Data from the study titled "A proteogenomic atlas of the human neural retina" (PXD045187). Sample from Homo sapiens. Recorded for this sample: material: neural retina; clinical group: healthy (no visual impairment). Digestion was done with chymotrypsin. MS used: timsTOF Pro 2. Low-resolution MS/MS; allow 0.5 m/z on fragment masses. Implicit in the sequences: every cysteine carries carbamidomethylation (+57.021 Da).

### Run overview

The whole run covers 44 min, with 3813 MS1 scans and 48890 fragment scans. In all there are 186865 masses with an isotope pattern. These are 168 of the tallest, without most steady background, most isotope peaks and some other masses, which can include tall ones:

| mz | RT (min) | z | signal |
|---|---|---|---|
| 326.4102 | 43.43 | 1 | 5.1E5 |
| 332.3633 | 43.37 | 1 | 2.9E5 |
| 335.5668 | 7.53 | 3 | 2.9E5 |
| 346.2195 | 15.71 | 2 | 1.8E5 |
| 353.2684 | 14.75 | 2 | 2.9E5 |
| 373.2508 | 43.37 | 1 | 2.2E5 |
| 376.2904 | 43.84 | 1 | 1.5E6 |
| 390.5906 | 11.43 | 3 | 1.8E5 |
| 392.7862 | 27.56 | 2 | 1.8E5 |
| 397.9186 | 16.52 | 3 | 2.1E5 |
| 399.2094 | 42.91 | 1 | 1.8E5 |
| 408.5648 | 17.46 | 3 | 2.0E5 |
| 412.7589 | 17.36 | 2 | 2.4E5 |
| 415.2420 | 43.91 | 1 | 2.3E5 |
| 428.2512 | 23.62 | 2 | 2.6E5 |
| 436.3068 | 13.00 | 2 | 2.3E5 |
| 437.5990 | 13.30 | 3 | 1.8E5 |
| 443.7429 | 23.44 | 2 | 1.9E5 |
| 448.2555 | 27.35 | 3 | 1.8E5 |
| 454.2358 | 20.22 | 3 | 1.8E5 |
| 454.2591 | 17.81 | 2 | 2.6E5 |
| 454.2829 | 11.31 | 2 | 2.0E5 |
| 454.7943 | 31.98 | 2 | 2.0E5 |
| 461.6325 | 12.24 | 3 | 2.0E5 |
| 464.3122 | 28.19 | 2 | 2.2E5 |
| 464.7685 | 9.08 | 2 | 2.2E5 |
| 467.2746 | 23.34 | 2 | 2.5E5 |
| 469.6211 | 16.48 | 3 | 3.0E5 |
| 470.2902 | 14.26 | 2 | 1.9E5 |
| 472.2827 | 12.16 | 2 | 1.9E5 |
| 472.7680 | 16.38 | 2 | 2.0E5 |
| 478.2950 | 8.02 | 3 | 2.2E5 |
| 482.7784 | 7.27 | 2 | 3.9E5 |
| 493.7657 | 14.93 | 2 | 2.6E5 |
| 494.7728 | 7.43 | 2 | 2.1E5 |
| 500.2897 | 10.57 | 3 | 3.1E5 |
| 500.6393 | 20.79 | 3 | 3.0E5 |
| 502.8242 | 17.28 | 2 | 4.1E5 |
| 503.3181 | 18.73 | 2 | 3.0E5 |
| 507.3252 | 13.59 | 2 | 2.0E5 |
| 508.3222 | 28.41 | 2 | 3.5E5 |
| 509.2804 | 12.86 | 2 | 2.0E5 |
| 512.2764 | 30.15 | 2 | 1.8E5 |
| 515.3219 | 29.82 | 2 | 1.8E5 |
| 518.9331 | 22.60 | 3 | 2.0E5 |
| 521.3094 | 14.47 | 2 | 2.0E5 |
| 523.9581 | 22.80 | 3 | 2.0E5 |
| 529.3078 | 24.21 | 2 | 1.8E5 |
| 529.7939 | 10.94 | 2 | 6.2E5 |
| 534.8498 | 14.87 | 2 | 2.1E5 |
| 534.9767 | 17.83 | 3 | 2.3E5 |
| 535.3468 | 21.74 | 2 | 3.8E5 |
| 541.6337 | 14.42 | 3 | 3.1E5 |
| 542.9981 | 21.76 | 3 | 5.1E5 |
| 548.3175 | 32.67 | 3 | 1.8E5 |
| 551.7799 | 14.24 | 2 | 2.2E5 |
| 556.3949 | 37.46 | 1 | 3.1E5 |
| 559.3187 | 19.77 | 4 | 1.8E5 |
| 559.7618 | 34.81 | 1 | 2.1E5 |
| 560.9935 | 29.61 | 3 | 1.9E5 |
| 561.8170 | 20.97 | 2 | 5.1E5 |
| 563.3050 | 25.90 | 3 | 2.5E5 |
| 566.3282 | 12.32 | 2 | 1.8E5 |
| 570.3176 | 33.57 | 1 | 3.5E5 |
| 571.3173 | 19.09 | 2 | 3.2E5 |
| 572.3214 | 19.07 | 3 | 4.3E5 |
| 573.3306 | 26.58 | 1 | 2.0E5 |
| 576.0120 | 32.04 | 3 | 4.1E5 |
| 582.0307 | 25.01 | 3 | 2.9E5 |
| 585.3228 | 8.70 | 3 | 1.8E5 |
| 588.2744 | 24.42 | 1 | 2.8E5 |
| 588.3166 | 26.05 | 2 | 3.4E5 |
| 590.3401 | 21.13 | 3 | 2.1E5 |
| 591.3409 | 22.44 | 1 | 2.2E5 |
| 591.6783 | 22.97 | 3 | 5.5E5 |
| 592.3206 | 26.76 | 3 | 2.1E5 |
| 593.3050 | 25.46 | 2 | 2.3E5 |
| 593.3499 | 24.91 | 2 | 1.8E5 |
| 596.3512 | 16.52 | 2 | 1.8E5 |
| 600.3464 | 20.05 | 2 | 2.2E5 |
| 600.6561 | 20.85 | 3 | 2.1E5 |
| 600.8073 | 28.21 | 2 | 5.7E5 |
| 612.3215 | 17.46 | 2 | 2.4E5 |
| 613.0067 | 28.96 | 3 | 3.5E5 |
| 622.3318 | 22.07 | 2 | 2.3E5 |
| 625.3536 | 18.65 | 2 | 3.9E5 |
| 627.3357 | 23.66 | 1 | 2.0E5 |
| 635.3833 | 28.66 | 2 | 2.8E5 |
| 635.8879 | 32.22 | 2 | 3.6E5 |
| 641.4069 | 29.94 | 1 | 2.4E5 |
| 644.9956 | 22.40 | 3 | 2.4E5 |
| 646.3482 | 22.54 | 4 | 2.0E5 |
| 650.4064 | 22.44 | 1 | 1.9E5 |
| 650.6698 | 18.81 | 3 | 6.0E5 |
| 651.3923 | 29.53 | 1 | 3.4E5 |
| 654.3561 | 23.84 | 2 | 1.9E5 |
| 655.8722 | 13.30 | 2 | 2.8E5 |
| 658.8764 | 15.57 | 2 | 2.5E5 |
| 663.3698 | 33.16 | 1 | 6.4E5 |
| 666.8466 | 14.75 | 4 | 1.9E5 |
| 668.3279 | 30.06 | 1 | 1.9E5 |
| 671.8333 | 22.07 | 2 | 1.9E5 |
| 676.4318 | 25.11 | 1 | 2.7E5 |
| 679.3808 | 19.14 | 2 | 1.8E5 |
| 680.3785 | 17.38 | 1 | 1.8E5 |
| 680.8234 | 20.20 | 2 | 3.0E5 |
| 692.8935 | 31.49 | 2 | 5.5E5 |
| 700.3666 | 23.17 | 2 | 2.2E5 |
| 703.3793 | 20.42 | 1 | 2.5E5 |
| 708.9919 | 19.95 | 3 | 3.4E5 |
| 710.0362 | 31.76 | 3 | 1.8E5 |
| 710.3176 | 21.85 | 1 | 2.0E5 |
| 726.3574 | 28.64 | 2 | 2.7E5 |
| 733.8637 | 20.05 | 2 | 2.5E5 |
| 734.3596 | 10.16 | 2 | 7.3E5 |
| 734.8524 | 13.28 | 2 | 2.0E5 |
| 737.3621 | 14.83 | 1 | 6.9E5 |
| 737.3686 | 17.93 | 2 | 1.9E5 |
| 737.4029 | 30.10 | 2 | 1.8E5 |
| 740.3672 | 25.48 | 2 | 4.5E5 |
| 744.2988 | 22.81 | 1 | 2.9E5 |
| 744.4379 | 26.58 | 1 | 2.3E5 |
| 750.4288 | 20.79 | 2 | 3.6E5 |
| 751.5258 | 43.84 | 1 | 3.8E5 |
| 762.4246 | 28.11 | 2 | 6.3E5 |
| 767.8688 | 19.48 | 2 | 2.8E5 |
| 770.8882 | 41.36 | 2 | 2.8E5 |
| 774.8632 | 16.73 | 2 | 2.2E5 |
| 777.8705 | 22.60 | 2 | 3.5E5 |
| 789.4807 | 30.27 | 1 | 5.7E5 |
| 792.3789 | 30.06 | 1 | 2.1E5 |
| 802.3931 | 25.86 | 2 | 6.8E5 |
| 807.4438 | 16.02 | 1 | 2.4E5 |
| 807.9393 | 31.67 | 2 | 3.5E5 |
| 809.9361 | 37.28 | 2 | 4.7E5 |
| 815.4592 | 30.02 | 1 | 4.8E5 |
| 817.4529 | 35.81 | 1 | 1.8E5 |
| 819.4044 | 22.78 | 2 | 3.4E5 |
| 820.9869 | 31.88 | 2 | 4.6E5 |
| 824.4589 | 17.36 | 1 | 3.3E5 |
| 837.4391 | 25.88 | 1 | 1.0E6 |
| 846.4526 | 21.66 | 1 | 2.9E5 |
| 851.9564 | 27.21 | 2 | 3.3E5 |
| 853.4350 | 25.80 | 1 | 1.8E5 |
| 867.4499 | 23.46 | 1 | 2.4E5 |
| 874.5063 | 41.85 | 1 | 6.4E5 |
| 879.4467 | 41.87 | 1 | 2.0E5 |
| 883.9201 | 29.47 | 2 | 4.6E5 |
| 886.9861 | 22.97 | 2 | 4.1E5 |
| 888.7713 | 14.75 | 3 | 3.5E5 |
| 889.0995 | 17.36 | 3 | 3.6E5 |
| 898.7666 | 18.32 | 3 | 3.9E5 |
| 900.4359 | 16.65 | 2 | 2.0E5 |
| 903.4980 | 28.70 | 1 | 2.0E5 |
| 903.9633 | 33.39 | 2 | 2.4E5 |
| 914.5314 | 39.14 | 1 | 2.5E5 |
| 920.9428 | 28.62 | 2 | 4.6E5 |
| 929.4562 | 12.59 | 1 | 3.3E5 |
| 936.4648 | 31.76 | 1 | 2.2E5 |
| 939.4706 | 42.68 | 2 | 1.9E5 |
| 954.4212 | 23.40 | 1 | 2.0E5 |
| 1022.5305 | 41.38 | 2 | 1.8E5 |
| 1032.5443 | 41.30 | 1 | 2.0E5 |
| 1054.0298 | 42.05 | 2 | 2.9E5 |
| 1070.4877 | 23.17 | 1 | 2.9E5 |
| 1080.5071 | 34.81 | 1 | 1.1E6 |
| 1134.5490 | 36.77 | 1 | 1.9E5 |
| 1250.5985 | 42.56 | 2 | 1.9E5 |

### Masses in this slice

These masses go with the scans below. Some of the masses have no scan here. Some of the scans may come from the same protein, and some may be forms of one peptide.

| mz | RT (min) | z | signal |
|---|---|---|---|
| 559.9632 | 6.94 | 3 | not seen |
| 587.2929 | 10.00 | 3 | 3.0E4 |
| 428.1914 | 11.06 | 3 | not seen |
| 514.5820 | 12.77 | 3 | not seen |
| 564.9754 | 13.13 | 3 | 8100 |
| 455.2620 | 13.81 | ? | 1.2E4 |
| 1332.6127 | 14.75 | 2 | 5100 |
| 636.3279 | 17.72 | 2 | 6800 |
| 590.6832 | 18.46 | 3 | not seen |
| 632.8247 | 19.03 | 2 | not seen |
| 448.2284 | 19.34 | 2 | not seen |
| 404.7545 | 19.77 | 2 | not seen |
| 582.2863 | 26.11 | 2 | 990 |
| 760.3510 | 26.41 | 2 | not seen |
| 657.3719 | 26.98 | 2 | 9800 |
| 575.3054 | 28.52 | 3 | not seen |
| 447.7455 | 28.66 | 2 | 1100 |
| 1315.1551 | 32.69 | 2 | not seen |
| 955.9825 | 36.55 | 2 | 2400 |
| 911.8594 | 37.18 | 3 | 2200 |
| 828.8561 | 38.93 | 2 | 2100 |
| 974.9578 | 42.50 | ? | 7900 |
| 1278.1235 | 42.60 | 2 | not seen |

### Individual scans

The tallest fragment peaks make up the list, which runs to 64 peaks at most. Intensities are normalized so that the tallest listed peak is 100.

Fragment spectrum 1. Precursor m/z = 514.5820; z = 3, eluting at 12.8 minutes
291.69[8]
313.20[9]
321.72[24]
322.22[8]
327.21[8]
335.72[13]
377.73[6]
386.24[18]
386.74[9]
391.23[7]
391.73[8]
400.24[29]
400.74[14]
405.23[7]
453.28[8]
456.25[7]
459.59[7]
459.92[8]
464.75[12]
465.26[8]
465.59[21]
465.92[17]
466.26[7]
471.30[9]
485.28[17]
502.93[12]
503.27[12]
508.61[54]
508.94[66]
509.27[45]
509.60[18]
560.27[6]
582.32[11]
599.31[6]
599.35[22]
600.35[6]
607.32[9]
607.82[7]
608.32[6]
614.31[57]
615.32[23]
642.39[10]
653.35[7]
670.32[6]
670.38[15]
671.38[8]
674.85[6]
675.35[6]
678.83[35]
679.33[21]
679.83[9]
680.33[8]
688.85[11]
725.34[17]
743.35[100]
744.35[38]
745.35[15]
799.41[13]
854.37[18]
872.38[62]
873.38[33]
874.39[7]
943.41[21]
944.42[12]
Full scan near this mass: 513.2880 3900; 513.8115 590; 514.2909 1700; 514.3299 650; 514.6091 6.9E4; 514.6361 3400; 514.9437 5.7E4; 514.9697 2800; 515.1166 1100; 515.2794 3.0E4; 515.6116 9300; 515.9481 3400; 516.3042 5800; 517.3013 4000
Identified fragments: 485.28 (y(3)), 614.31 (y(4)), 743.35 (y(5)), 872.38 (y(6)), 943.41 (y(7)), 678.83 (y(10)(2+)), 471.30 (b(4)), 599.35 (b(5)), 670.38 (b(6)), 335.72 (b(6)(2+)), 799.41 (b(7)), 400.24 (b(7)(2+)), 464.75 (b(8)(2+)), 607.32 (b(10)(2+)), 688.85 (b(11)(2+)), 725.34 (y(5)-H2O), 453.28 (b(4)-H2O), 582.32 (b(5)-NH3), 653.35 (b(6)-NH3), 391.23 (b(7)-H2O(2+)), 508.94 (precursor-H2O(3+)), 600.35 (b(5) M+1), 615.32 (y(4) M+1), 671.38 (b(6) M+1), 744.35 (y(5) M+1), 873.38 (y(6) M+1), 944.42 (y(7) M+1)
Potential peptides:
1. GKREQAEEERYF (confident)

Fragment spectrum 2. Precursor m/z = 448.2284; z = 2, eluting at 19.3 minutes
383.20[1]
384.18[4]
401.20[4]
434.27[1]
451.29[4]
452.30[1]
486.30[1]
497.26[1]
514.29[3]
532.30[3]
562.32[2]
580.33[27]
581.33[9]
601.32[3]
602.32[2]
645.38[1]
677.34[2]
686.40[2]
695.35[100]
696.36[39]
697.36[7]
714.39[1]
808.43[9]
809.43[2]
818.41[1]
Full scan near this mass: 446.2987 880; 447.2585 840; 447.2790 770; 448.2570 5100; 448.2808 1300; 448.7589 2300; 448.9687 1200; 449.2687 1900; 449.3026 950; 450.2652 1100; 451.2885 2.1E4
Identified fragments: 451.29 (y(3)), 580.33 (y(4)), 695.35 (y(5)), 808.43 (y(6)), 601.32 (b(5)), 714.39 (b(6)), 452.30 (y(3) M+1), 581.33 (y(4) M+1), 602.32 (b(5) M+1), 696.36 (y(5) M+1), 809.43 (y(6) M+1)
Potential peptides:
1. SLDERIY (confident)

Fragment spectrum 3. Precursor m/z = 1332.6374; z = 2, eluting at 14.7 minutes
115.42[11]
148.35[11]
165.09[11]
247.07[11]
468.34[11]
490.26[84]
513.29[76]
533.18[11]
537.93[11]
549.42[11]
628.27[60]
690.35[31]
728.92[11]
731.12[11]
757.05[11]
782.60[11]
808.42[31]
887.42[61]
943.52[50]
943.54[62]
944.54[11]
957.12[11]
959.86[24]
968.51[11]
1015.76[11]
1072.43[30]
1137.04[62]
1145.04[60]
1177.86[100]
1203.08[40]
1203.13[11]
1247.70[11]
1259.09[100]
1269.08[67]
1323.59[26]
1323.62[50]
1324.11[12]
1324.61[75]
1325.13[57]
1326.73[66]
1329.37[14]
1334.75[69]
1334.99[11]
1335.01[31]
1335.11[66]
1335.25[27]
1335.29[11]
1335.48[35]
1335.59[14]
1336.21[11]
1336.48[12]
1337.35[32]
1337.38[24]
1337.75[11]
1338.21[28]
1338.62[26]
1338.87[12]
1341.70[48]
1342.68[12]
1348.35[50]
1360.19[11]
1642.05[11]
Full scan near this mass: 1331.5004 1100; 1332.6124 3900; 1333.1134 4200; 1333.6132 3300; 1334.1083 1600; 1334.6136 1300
Identified fragments: -
Potential peptides: no peptide assigned

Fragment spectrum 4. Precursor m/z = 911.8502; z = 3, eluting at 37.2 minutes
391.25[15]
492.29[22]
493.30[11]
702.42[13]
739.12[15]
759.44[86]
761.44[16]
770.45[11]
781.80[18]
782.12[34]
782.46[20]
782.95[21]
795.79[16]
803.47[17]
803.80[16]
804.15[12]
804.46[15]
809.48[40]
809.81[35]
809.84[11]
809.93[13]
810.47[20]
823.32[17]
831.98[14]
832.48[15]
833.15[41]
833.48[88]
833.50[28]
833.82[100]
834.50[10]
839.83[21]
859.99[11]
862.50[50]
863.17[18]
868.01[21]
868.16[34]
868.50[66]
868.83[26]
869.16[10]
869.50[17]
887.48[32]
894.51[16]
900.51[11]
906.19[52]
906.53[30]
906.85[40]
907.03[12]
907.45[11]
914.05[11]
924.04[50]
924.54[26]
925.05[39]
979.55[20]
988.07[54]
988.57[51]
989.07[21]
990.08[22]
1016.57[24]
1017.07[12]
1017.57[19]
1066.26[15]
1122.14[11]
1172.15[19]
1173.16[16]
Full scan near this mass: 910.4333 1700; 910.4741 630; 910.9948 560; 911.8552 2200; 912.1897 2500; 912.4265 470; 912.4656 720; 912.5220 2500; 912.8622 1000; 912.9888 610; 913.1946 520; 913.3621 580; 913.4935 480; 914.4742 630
Identified fragments: 391.25 (y(4)), 492.29 (y(5)), 702.42 (y(7)), 759.44 (y(8)), 887.48 (y(9)), 782.46 (b(15)(2+)), 831.98 (b(16)(2+)), 924.04 (b(18)(2+)), 988.07 (b(19)(2+)), 1016.57 (b(20)(2+)), 1172.15 (b(23)(2+)), 868.50 (b(26)(3+)), 906.19 (precursor-H2O(3+))
Potential peptides:
1. QVAALPKGSRIEIEAVAIQGPLTTASL (fairly confident)

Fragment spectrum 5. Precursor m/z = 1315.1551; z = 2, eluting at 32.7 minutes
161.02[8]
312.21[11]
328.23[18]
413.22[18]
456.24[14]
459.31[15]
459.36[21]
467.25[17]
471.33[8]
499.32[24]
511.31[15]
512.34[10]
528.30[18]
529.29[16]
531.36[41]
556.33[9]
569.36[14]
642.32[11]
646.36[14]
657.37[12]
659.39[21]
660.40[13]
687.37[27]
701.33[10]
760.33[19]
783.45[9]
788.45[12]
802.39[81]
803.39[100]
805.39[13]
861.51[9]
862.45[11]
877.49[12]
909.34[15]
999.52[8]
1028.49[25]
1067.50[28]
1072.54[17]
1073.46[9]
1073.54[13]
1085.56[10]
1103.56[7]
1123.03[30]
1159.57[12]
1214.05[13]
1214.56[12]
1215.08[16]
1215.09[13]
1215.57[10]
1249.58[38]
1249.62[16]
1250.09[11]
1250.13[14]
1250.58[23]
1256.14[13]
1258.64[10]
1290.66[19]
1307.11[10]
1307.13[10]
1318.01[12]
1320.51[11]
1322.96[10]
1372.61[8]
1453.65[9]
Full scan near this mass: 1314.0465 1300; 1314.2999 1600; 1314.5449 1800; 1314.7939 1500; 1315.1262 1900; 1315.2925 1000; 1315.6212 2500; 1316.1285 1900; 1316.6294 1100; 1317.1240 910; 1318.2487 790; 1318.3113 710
Identified fragments: 459.36 (y(4)), 659.39 (y(6)), 788.45 (y(7)), 1072.54 (y(11)), 1159.57 (y(12)), 1215.08 (y(25)(2+)), 499.32 (b(5)), 556.33 (b(6)), 687.37 (b(7)), 802.39 (b(8)), 1073.54 (b(11)), 642.32 (y(6)-NH3), 1453.65 (b(15)-NH3), 471.33 (a(5)), 528.30 (a(6)), 1249.58 (b(26)(2+) or y(26)-H2O(2+)), 1258.64 (y(13) or b(13))
Potential peptides:
1. ISGQIGMDPSSGQLVSGGVAEEAKQAL (confident)

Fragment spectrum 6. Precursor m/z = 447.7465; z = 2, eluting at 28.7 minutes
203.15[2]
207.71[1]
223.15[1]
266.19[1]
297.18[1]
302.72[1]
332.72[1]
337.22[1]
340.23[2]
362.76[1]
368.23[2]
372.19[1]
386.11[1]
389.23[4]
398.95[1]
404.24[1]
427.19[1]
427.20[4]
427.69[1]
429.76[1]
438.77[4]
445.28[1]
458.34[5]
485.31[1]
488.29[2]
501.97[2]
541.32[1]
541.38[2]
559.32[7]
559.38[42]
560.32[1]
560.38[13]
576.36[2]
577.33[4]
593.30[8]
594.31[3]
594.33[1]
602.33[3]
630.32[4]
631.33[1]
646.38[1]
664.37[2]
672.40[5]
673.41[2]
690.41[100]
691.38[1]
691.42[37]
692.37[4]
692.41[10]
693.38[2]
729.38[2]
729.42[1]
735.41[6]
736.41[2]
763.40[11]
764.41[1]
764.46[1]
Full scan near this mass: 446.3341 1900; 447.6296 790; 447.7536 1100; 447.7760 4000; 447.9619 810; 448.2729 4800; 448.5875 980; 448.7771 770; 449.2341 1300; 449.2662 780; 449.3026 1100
Identified fragments: 458.34 (y(4)), 559.38 (y(5)), 690.41 (y(6)), 593.30 (b(5)), 692.41 (b(6)), 763.40 (b(7)), 672.40 (y(6)-H2O), 664.37 (a(6)), 735.41 (a(7)), 438.77 (precursor-H2O(2+)), 560.32 (y(5) M+1), 594.31 (b(5) M+1), 691.38 (y(6) M+1), 693.38 (b(6) M+1), 764.41 (b(7) M+1)
Potential peptides:
1. GFMTRVAL (confident)

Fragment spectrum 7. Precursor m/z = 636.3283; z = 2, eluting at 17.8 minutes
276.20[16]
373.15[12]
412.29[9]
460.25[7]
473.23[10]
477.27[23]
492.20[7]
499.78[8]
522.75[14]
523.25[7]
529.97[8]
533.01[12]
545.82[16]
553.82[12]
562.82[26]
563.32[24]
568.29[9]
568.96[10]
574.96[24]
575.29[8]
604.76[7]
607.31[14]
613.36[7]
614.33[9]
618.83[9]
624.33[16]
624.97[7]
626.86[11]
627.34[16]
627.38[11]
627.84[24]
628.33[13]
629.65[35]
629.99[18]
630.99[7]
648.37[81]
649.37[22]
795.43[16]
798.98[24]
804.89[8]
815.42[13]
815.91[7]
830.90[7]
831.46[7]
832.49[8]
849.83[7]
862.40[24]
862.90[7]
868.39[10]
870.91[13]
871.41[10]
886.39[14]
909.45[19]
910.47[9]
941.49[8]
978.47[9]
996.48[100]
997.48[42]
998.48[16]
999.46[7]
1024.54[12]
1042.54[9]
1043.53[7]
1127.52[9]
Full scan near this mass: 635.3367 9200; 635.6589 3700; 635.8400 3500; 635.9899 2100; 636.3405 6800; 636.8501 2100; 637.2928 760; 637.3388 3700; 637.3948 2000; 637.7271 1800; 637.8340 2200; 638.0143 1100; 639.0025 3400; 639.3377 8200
Identified fragments: 648.37 (y(6)), 795.43 (y(7)), 909.45 (y(8)), 996.48 (y(9)), 562.82 (y(10)(2+)), 276.20 (b(2)), 477.27 (b(4)), 624.33 (b(5)), 978.47 (y(9)-H2O), 460.25 (b(4)-NH3), 607.31 (b(5)-NH3), 627.34 (precursor-H2O(2+)), 649.37 (y(6) M+1), 910.47 (y(8) M+1), 997.48 (y(9) M+1)
Potential peptides:
1. FKSNFPARAAY (confident)

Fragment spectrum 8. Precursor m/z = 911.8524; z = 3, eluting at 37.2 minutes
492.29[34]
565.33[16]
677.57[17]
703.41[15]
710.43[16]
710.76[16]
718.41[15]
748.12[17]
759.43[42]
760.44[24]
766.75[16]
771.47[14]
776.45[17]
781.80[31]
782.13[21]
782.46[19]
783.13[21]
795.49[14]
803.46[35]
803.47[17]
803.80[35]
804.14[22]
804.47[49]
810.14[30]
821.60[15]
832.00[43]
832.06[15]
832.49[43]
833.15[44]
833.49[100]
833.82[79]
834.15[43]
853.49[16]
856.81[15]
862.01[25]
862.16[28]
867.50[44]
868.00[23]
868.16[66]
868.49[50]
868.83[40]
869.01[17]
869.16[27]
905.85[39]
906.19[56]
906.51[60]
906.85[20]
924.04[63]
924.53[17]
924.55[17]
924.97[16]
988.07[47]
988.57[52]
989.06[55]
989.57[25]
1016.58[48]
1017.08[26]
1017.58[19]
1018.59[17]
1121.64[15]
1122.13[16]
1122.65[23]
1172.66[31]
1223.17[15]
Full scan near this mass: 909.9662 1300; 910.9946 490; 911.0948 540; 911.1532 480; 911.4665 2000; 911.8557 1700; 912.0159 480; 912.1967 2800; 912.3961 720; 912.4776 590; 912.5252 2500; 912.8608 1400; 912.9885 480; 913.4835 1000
The same precursor as scan 4 and at about the same time. The peaks in common include scan 4's b(15)(2+), b(16)(2+), b(18)(2+), b(19)(2+), b(20)(2+), b(26)(3+), y(5) and y(8).
Identified fragments: 492.29 (y(5)), 759.43 (y(8)), 782.46 (b(15)(2+)), 832.00 (b(16)(2+)), 867.50 (b(17)(2+)), 924.04 (b(18)(2+)), 988.07 (b(19)(2+)), 1016.58 (b(20)(2+)), 1122.13 (b(22)(2+)), 1172.66 (b(23)(2+)), 1223.17 (b(24)(2+)), 868.49 (b(26)(3+)), 906.19 (precursor-H2O(3+)), 760.44 (y(8) M+1)
Potential peptides:
1. QVAALPKGSRIEIEAVAIQGPLTTASL (fairly confident)

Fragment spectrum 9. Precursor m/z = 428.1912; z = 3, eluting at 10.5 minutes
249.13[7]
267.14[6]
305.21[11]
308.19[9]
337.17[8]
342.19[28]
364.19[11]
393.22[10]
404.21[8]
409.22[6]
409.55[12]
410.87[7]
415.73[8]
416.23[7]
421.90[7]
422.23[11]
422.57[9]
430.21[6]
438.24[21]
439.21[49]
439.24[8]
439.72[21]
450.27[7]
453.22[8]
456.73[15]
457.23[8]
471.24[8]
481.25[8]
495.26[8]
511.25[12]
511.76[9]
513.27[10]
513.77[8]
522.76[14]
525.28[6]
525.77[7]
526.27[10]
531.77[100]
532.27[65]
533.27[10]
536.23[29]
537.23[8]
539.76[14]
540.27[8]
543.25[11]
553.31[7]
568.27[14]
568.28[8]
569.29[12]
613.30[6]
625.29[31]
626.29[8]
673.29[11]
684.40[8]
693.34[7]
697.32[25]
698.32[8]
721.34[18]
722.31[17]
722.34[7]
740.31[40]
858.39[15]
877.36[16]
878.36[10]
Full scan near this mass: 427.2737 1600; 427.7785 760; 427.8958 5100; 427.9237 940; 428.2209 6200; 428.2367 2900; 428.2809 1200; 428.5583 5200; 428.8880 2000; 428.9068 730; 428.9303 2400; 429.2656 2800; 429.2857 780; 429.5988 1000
Identified fragments: -
Potential peptides: no confident match

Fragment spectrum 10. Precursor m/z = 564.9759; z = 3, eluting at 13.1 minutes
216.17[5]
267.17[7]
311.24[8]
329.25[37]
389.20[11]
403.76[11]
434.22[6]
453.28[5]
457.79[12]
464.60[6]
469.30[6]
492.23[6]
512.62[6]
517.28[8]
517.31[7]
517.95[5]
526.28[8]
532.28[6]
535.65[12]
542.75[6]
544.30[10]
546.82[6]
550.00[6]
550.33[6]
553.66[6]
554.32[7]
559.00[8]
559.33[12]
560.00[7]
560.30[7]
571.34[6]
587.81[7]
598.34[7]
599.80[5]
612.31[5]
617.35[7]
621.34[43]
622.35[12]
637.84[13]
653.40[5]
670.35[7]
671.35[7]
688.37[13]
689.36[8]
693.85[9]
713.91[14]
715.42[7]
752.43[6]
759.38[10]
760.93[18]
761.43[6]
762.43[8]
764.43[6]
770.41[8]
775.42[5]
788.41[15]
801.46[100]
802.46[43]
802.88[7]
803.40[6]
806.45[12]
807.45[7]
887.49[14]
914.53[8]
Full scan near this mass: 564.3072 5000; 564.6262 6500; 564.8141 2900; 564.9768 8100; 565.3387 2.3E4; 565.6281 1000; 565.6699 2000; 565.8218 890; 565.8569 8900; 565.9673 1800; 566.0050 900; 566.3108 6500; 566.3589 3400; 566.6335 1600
Identified fragments: 267.17 (y(2)), 621.34 (y(5)), 311.24 (y(5)(2+)), 806.45 (y(7)), 403.76 (y(7)(2+)), 453.28 (y(8)(2+)), 760.93 (y(14)(2+)), 389.20 (b(4)), 517.28 (b(5)), 788.41 (b(8)), 887.49 (b(9)), 713.91 (b(14)(2+)), 764.43 (b(15)(2+)), 544.30 (y(10)-H2O(2+)), 770.41 (b(8)-H2O), 559.33 (precursor-H2O(3+)), 622.35 (y(5) M+1), 807.45 (y(7) M+1)
Potential peptides:
1. ATDTKATVVGKPEKTF (confident)

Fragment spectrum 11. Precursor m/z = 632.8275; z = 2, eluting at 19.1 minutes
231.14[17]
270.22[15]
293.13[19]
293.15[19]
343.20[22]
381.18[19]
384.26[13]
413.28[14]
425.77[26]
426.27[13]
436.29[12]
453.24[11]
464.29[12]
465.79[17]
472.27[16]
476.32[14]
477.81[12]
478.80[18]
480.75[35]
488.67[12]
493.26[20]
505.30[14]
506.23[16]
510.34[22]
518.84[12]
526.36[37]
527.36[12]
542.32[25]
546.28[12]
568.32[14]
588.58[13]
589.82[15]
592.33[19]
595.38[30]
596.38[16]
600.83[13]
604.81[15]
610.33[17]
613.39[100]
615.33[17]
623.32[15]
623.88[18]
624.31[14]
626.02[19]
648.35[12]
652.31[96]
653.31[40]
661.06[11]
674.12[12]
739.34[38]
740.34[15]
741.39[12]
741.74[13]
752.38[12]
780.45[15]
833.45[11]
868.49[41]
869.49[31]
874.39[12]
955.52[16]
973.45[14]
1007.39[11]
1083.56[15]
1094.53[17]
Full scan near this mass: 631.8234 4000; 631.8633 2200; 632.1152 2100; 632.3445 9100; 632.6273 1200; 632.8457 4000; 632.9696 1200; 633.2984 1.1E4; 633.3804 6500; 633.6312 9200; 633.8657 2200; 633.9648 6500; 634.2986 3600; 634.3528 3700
Identified fragments: 652.31 (y(6)), 739.34 (y(7)), 1094.53 (y(10)), 413.28 (b(4)), 526.36 (b(5)), 613.39 (b(6)), 868.49 (b(9)), 955.52 (b(10)), 1083.56 (b(11)), 293.15 (y(2)-NH3), 595.38 (b(6)-H2O), 780.45 (b(8)-NH3), 623.88 (precursor-H2O(2+)), 527.36 (b(5) M+1), 653.31 (y(6) M+1), 740.34 (y(7) M+1)
Potential peptides:
1. GLKNLSPSASQY (confident)

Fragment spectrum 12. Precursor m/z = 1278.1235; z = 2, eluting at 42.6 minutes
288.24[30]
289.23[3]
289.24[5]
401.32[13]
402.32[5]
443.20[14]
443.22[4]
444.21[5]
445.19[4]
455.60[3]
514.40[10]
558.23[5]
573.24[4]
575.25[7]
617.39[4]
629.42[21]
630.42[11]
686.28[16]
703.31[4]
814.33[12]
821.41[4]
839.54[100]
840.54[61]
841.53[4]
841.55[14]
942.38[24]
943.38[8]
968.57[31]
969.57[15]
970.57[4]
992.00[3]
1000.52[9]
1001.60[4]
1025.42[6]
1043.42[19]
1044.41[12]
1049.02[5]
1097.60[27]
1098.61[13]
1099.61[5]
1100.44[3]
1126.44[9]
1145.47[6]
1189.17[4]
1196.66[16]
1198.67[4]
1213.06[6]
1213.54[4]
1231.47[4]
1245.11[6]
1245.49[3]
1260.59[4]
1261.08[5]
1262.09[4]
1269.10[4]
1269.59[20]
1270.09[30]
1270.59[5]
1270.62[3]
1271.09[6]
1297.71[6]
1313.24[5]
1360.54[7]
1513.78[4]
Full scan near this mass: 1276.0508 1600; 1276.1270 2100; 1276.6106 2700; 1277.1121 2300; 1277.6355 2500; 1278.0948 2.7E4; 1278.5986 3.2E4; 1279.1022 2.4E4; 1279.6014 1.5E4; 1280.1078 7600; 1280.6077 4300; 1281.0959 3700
Identified fragments: 288.24 (y(2)), 401.32 (y(3)), 514.40 (y(4)), 629.42 (y(5)), 839.54 (y(7)), 968.57 (y(8)), 1097.60 (y(9)), 1196.66 (y(10)), 1297.71 (y(11)), 443.20 (b(4)), 558.23 (b(5)), 686.28 (b(6)), 814.33 (b(7)), 942.38 (b(8)), 1043.42 (b(9)), 1025.42 (b(9)-H2O), 1126.44 (b(10)-H2O), 1269.10 (precursor-H2O(2+)), 1270.09 (precursor-NH3(2+)), 402.32 (y(3) M+1), 630.42 (y(5) M+1), 840.54 (y(7) M+1), 943.38 (b(8) M+1), 969.57 (y(8) M+1), 1044.41 (b(9) M+1), 1098.61 (y(9) M+1)
Potential peptides:
1. [+42.0106]-ADDVDQQQTTNTVEEPLDLIRL (confident)

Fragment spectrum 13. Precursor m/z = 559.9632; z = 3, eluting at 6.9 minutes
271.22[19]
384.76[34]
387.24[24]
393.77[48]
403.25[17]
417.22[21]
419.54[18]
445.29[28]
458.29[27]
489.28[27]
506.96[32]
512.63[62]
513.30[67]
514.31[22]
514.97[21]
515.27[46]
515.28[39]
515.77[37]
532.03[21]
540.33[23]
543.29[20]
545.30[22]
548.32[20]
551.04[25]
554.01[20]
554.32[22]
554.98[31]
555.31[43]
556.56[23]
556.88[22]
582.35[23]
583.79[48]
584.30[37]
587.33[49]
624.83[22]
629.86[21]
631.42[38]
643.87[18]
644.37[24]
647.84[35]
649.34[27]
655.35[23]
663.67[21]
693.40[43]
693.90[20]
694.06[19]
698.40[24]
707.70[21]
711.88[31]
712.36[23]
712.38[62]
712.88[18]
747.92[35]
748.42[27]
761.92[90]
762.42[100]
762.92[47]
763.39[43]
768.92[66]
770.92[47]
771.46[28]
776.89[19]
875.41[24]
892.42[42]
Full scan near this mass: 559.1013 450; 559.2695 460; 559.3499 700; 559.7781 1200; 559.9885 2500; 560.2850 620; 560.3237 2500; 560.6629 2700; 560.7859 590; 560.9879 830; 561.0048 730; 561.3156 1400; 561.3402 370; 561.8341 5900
Identified fragments: 892.42 (y(7)), 515.27 (y(8)(2+)), 583.79 (y(9)(2+)), 647.84 (y(10)(2+)), 711.88 (y(11)(2+)), 649.34 (b(6)), 393.77 (b(7)(2+)), 458.29 (b(8)(2+)), 587.33 (b(10)(2+)), 643.87 (b(11)(2+)), 693.40 (b(12)(2+)), 761.92 (b(13)(2+))
Potential peptides:
1. AALKKHHEEEIVHH (confident)

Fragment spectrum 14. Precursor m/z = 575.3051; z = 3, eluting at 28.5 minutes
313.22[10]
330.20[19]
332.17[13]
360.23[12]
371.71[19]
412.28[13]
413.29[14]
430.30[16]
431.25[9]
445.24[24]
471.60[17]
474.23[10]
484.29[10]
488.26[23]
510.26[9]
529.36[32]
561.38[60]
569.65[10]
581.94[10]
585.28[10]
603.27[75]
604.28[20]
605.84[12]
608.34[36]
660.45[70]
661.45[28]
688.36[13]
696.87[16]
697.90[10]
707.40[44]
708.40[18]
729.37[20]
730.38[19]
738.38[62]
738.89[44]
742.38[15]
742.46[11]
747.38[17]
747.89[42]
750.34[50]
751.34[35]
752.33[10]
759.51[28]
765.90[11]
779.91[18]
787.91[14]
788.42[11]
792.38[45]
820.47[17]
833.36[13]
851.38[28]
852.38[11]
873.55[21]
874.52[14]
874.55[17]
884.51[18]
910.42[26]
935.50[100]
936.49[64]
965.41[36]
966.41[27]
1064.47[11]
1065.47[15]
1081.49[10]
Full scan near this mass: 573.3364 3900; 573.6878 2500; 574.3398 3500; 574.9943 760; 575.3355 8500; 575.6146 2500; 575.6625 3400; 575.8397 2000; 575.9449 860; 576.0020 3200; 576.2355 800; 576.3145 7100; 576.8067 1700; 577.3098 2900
Identified fragments: 332.17 (y(3)), 561.38 (y(5)), 660.45 (y(6)), 759.51 (y(7)), 873.55 (y(8)), 488.26 (b(5)), 603.27 (b(6)), 750.34 (b(7)), 851.38 (b(8)), 965.41 (b(9)), 1064.47 (b(10)), 696.87 (b(13)(2+)), 747.38 (b(14)(2+)), 742.46 (y(7)-NH3), 585.28 (b(6)-H2O), 833.36 (b(8)-H2O), 474.23 (b(9)-H2O(2+)), 738.38 (b(14)-H2O(2+)), 569.65 (precursor-H2O(3+)), 604.28 (b(6) M+1), 661.45 (y(6) M+1), 852.38 (b(8) M+1), 874.52 (y(8) M+1), 966.41 (b(9) M+1)
Potential peptides:
1. KAAGCDFTNVVKTTVL (confident)

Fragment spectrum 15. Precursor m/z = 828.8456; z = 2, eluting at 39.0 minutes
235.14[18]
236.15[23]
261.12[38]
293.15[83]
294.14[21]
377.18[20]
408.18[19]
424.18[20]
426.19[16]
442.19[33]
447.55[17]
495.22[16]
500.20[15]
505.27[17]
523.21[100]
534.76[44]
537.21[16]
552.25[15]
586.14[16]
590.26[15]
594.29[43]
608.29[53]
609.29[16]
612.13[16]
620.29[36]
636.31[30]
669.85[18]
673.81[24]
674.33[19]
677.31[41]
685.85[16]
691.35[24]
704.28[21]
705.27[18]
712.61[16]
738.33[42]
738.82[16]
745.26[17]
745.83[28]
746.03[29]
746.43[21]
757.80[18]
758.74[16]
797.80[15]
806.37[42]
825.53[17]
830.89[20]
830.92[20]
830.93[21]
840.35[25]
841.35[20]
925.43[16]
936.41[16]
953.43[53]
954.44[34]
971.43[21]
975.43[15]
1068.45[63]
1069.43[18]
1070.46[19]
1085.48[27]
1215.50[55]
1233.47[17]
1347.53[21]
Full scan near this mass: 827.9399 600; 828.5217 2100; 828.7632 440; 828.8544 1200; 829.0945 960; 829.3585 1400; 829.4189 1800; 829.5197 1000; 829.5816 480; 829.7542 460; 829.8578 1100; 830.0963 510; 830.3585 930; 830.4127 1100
Identified fragments: 442.19 (y(3)), 704.28 (y(5)), 377.18 (b(3)), 505.27 (b(4)), 620.29 (b(5)), 677.31 (b(6)), 840.35 (b(7)), 953.43 (b(8)), 1068.45 (b(9)), 534.76 (b(9)(2+)), 1215.50 (b(10)), 608.29 (b(10)(2+)), 673.81 (b(11)(2+)), 738.33 (b(12)(2+)), 293.15 (y(2)-H2O), 424.18 (y(3)-H2O), 936.41 (b(8)-NH3), 235.14 (a(2)), 925.43 (a(8)), 954.44 (b(8) M+1), 1069.43 (b(9) M+1)
Potential peptides:
1. DFNKDGYIDFMEY (confident)

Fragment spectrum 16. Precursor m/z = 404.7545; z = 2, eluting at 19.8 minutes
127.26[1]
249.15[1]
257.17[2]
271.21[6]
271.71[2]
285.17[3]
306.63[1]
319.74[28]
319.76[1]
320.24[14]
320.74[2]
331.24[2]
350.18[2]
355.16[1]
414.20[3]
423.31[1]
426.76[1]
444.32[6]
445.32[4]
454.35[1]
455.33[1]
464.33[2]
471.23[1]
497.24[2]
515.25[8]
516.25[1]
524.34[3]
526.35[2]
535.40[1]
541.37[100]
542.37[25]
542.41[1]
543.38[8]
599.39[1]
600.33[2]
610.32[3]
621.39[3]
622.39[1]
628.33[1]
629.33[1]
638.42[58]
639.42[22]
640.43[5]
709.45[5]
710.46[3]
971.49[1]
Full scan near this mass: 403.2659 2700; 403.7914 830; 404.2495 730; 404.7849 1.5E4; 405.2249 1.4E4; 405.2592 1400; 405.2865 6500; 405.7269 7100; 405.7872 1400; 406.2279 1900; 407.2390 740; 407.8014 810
Identified fragments: 331.24 (y(3)), 444.32 (y(4)), 541.37 (y(5)), 271.21 (y(5)(2+)), 638.42 (y(6)), 319.74 (y(6)(2+)), 709.45 (y(7)), 524.34 (y(5)-NH3), 621.39 (y(6)-NH3), 542.37 (y(5) M+1), 622.39 (y(6)-NH3 M+1), 639.42 (y(6) M+1)
Potential peptides:
1. VAPPLRVG (confident)

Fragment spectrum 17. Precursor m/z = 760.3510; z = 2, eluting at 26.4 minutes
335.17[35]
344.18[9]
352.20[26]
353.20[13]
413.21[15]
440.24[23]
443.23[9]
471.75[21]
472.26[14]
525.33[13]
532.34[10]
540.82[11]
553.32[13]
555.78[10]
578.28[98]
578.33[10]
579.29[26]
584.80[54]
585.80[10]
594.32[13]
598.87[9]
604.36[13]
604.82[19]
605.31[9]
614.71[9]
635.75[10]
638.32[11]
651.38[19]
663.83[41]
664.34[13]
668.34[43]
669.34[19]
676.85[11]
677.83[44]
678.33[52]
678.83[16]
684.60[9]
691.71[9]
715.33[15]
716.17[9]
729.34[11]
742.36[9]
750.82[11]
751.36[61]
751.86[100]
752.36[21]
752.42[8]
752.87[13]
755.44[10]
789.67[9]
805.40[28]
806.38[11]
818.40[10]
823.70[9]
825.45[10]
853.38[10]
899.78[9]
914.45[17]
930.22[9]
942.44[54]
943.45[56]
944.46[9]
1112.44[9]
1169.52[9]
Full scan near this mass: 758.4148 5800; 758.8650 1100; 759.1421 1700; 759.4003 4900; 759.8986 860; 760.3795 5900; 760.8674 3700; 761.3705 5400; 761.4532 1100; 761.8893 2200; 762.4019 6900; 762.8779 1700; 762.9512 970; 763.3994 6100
Identified fragments: 352.20 (y(2)), 578.28 (y(4)), 715.33 (y(5)), 540.82 (y(8)(2+)), 604.82 (y(9)(2+)), 440.24 (b(4)), 553.32 (b(5)), 668.34 (b(6)), 805.40 (b(7)), 942.44 (b(8)), 584.80 (b(10)(2+)), 677.83 (b(11)(2+)), 525.33 (a(5)), 751.36 (precursor-H2O(2+)), 669.34 (b(6) M+1), 716.17 (y(5) M+1), 806.38 (b(7) M+1)
Potential peptides:
1. [-17.0265]-QAEKLDHHPEWF (confident)

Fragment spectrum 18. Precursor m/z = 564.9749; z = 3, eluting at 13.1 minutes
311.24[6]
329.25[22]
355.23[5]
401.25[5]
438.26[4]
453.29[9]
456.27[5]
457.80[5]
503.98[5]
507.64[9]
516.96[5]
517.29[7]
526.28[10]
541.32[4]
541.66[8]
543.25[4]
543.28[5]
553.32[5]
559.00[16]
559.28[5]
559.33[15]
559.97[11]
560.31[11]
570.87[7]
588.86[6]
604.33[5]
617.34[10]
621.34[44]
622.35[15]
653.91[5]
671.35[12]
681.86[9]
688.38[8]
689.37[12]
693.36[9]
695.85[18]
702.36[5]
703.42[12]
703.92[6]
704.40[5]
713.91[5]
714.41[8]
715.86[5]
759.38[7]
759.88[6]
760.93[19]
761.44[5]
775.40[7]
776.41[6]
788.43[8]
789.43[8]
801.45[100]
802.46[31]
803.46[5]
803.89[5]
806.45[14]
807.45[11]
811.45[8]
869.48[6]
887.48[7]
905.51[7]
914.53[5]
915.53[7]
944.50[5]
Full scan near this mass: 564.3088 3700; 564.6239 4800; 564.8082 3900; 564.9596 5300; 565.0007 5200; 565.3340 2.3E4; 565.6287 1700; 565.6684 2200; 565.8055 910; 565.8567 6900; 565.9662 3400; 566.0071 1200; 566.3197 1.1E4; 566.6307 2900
The same precursor as scan 10 and at about the same time. Shared peaks include scan 10's b(5), b(9), b(14)(2+), y(5), y(7), y(8)(2+) and y(14)(2+).
Identified fragments: 621.34 (y(5)), 806.45 (y(7)), 905.51 (y(8)), 453.29 (y(8)(2+)), 553.32 (y(10)(2+)), 588.86 (y(11)(2+)), 703.42 (y(13)(2+)), 760.93 (y(14)(2+)), 811.45 (y(15)(2+)), 541.66 (y(15)(3+)), 517.29 (b(5)), 689.37 (b(7)), 887.48 (b(9)), 944.50 (b(10)), 713.91 (b(14)(2+)), 789.43 (y(7)-NH3), 671.35 (b(7)-H2O), 559.00 (precursor-H2O(3+)), 622.35 (y(5) M+1)
Potential peptides:
1. ATDTKATVVGKPEKTF (confident)

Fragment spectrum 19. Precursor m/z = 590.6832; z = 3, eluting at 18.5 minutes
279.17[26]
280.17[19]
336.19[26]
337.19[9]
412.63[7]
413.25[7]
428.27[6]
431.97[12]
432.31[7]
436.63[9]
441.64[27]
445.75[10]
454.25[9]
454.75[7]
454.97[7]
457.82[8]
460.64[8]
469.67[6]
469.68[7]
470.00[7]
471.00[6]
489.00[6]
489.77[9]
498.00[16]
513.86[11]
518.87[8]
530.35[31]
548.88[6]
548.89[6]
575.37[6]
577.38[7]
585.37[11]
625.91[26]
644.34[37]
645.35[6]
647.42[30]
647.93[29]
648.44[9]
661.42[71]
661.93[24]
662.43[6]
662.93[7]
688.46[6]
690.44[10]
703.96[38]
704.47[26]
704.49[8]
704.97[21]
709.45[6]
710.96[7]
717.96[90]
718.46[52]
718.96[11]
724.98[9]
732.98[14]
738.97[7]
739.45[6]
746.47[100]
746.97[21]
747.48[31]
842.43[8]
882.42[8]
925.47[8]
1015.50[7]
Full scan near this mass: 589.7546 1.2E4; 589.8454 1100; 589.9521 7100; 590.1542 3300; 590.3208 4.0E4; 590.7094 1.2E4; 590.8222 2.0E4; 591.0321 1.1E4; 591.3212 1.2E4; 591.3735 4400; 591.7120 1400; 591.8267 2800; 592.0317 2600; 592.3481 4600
Identified fragments: 279.17 (y(2)), 336.19 (y(3)), 577.38 (y(6)), 548.89 (b(10)(2+)), 625.91 (b(12)(2+)), 661.42 (b(13)(2+)), 717.96 (b(14)(2+)), 746.47 (b(15)(2+)), 530.35 (b(16)(3+))
Potential peptides:
1. IRRVISTAKAPGAIGPY (fairly confident)

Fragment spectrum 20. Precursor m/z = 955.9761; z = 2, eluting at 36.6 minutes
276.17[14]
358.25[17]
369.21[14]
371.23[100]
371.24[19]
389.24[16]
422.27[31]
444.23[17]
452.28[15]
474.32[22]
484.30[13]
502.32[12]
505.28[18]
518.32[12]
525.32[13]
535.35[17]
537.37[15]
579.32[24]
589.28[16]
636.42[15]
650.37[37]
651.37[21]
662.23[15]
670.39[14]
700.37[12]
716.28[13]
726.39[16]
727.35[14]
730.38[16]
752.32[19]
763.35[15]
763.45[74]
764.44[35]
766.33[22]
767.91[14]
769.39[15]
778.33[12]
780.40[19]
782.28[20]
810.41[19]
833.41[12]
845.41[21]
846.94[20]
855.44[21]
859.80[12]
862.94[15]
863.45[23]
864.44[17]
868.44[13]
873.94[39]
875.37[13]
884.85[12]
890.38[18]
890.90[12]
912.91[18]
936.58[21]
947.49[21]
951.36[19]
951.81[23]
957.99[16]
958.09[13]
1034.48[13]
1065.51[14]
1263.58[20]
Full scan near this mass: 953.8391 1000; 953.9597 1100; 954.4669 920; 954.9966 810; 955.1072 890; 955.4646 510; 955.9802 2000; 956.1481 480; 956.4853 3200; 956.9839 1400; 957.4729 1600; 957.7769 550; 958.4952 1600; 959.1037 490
Identified fragments: 422.27 (y(3)), 535.35 (y(4)), 650.37 (y(5)), 763.45 (y(6)), 389.24 (b(4)), 502.32 (b(5)), 589.28 (b(6)), 833.41 (b(8)), 873.94 (b(16)(2+)), 276.17 (y(2)-H2O), 518.32 (y(4)-NH3), 845.41 (y(7)-NH3), 371.23 (b(4)-H2O), 484.30 (b(5)-H2O), 700.37 (b(7)-H2O), 474.32 (a(5)), 651.37 (y(5) M+1), 764.44 (y(6) M+1)
Potential peptides:
1. SVTTLSEDDTVLDLKQF (confident)

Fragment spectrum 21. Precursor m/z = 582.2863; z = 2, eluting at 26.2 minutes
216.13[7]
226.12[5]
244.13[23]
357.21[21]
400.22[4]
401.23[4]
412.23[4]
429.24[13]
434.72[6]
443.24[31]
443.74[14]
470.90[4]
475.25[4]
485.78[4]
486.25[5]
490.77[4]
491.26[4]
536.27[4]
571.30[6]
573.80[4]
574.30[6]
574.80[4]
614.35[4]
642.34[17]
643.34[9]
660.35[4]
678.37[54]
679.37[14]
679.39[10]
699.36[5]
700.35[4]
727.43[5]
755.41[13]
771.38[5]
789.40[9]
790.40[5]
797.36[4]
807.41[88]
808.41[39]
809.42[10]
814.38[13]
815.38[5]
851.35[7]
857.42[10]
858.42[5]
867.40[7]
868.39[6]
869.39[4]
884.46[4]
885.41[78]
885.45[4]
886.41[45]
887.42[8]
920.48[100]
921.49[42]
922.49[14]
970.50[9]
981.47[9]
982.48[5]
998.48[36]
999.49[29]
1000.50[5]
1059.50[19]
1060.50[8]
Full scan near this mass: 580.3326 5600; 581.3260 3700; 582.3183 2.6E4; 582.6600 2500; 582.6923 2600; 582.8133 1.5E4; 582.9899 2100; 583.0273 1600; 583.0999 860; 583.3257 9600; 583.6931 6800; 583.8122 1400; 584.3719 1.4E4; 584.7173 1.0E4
Identified fragments: 678.37 (y(6)), 807.41 (y(7)), 920.48 (y(8)), 244.13 (b(2)), 357.21 (b(3)), 486.25 (b(4)), 699.36 (b(6)), 814.38 (b(7)), 885.41 (b(8)), 443.24 (b(8)(2+)), 998.48 (b(9)), 660.35 (y(6)-H2O), 789.40 (y(7)-H2O), 226.12 (b(2)-H2O), 797.36 (b(7)-NH3), 867.40 (b(8)-H2O), 981.47 (b(9)-NH3), 216.13 (a(2)), 857.42 (a(8)), 970.50 (a(9)), 679.37 (y(6) M+1), 808.41 (y(7) M+1), 815.38 (b(7) M+1), 921.49 (y(8) M+1), 982.48 (b(9)-NH3 M+1), 999.49 (b(9) M+1)
Potential peptides:
1. NELEGRDAIF (confident)

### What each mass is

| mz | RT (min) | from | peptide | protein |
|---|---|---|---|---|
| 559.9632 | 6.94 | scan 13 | AALKKHHEEEIVHH | ATP5IF1 |
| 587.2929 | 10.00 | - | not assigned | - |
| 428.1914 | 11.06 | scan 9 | not assigned | - |
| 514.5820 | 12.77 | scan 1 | GKREQAEEERYF | ATP5IF1 |
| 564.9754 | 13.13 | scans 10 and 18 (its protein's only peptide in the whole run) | ATDTKATVVGKPEKTF | HDHD2 (rests on one peptide) |
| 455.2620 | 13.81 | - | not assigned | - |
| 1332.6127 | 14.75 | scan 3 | not assigned | - |
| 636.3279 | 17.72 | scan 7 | FKSNFPARAAY | RIDA |
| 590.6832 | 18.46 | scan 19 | IRRVISTAKAPGAIGPY | RIDA |
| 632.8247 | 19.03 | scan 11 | GLKNLSPSASQY | GUCA1A |
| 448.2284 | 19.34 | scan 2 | SLDERIY | LSM3 |
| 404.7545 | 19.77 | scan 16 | VAPPLRVG | LSM3 |
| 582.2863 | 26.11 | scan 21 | NELEGRDAIF | PCBD1 |
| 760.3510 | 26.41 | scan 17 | [-17.0265]-QAEKLDHHPEWF | PCBD1 |
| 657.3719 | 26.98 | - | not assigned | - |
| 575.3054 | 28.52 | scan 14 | KAAGCDFTNVVKTTVL | RIDA |
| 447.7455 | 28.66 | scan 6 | GFMTRVAL | PCBD1 |
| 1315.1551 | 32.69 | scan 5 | ISGQIGMDPSSGQLVSGGVAEEAKQAL | RIDA |
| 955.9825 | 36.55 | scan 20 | SVTTLSEDDTVLDLKQF | UBLCP1 |
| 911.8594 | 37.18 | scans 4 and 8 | QVAALPKGSRIEIEAVAIQGPLTTASL | RIDA |
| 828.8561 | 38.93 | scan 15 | DFNKDGYIDFMEY | GUCA1A |
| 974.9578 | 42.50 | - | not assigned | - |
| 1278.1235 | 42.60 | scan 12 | [+42.0106]-ADDVDQQQTTNTVEEPLDLIRL | LSM3 |

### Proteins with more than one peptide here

- Scans 1 and 13: 2 peptides of ATPase inhibitor, mitochondrial (ATP5IF1, Q9UII2). These scans cover residues 48-59 and 68-81 of its 106 residues.
- Scans 2, 12 and 16: 3 peptides of U6 snRNA-associated Sm-like protein LSm3 (LSM3, P62310). These scans cover residues 2-30 and 95-102 of its 102 residues.
- Scans 4, 5, 7, 8, 14 and 19: 5 peptides of 2-iminobutanoate/2-iminopropanoate deaminase (RIDA, P52758). These scans cover residues 5-21, 33-59, 67-82 and 100-137 of its 137 residues.
- Scans 6, 17 and 21: 3 peptides of Pterin-4-alpha-carbinolamine dehydratase (PCBD1, P61457). These scans cover residues 26-35 and 48-67 of its 104 residues.
- Scans 11 and 15: 2 peptides of Guanylyl cyclase-activating protein 1 (GUCA1A, P43080). These scans cover residues 44-55 and 64-76 of its 201 residues.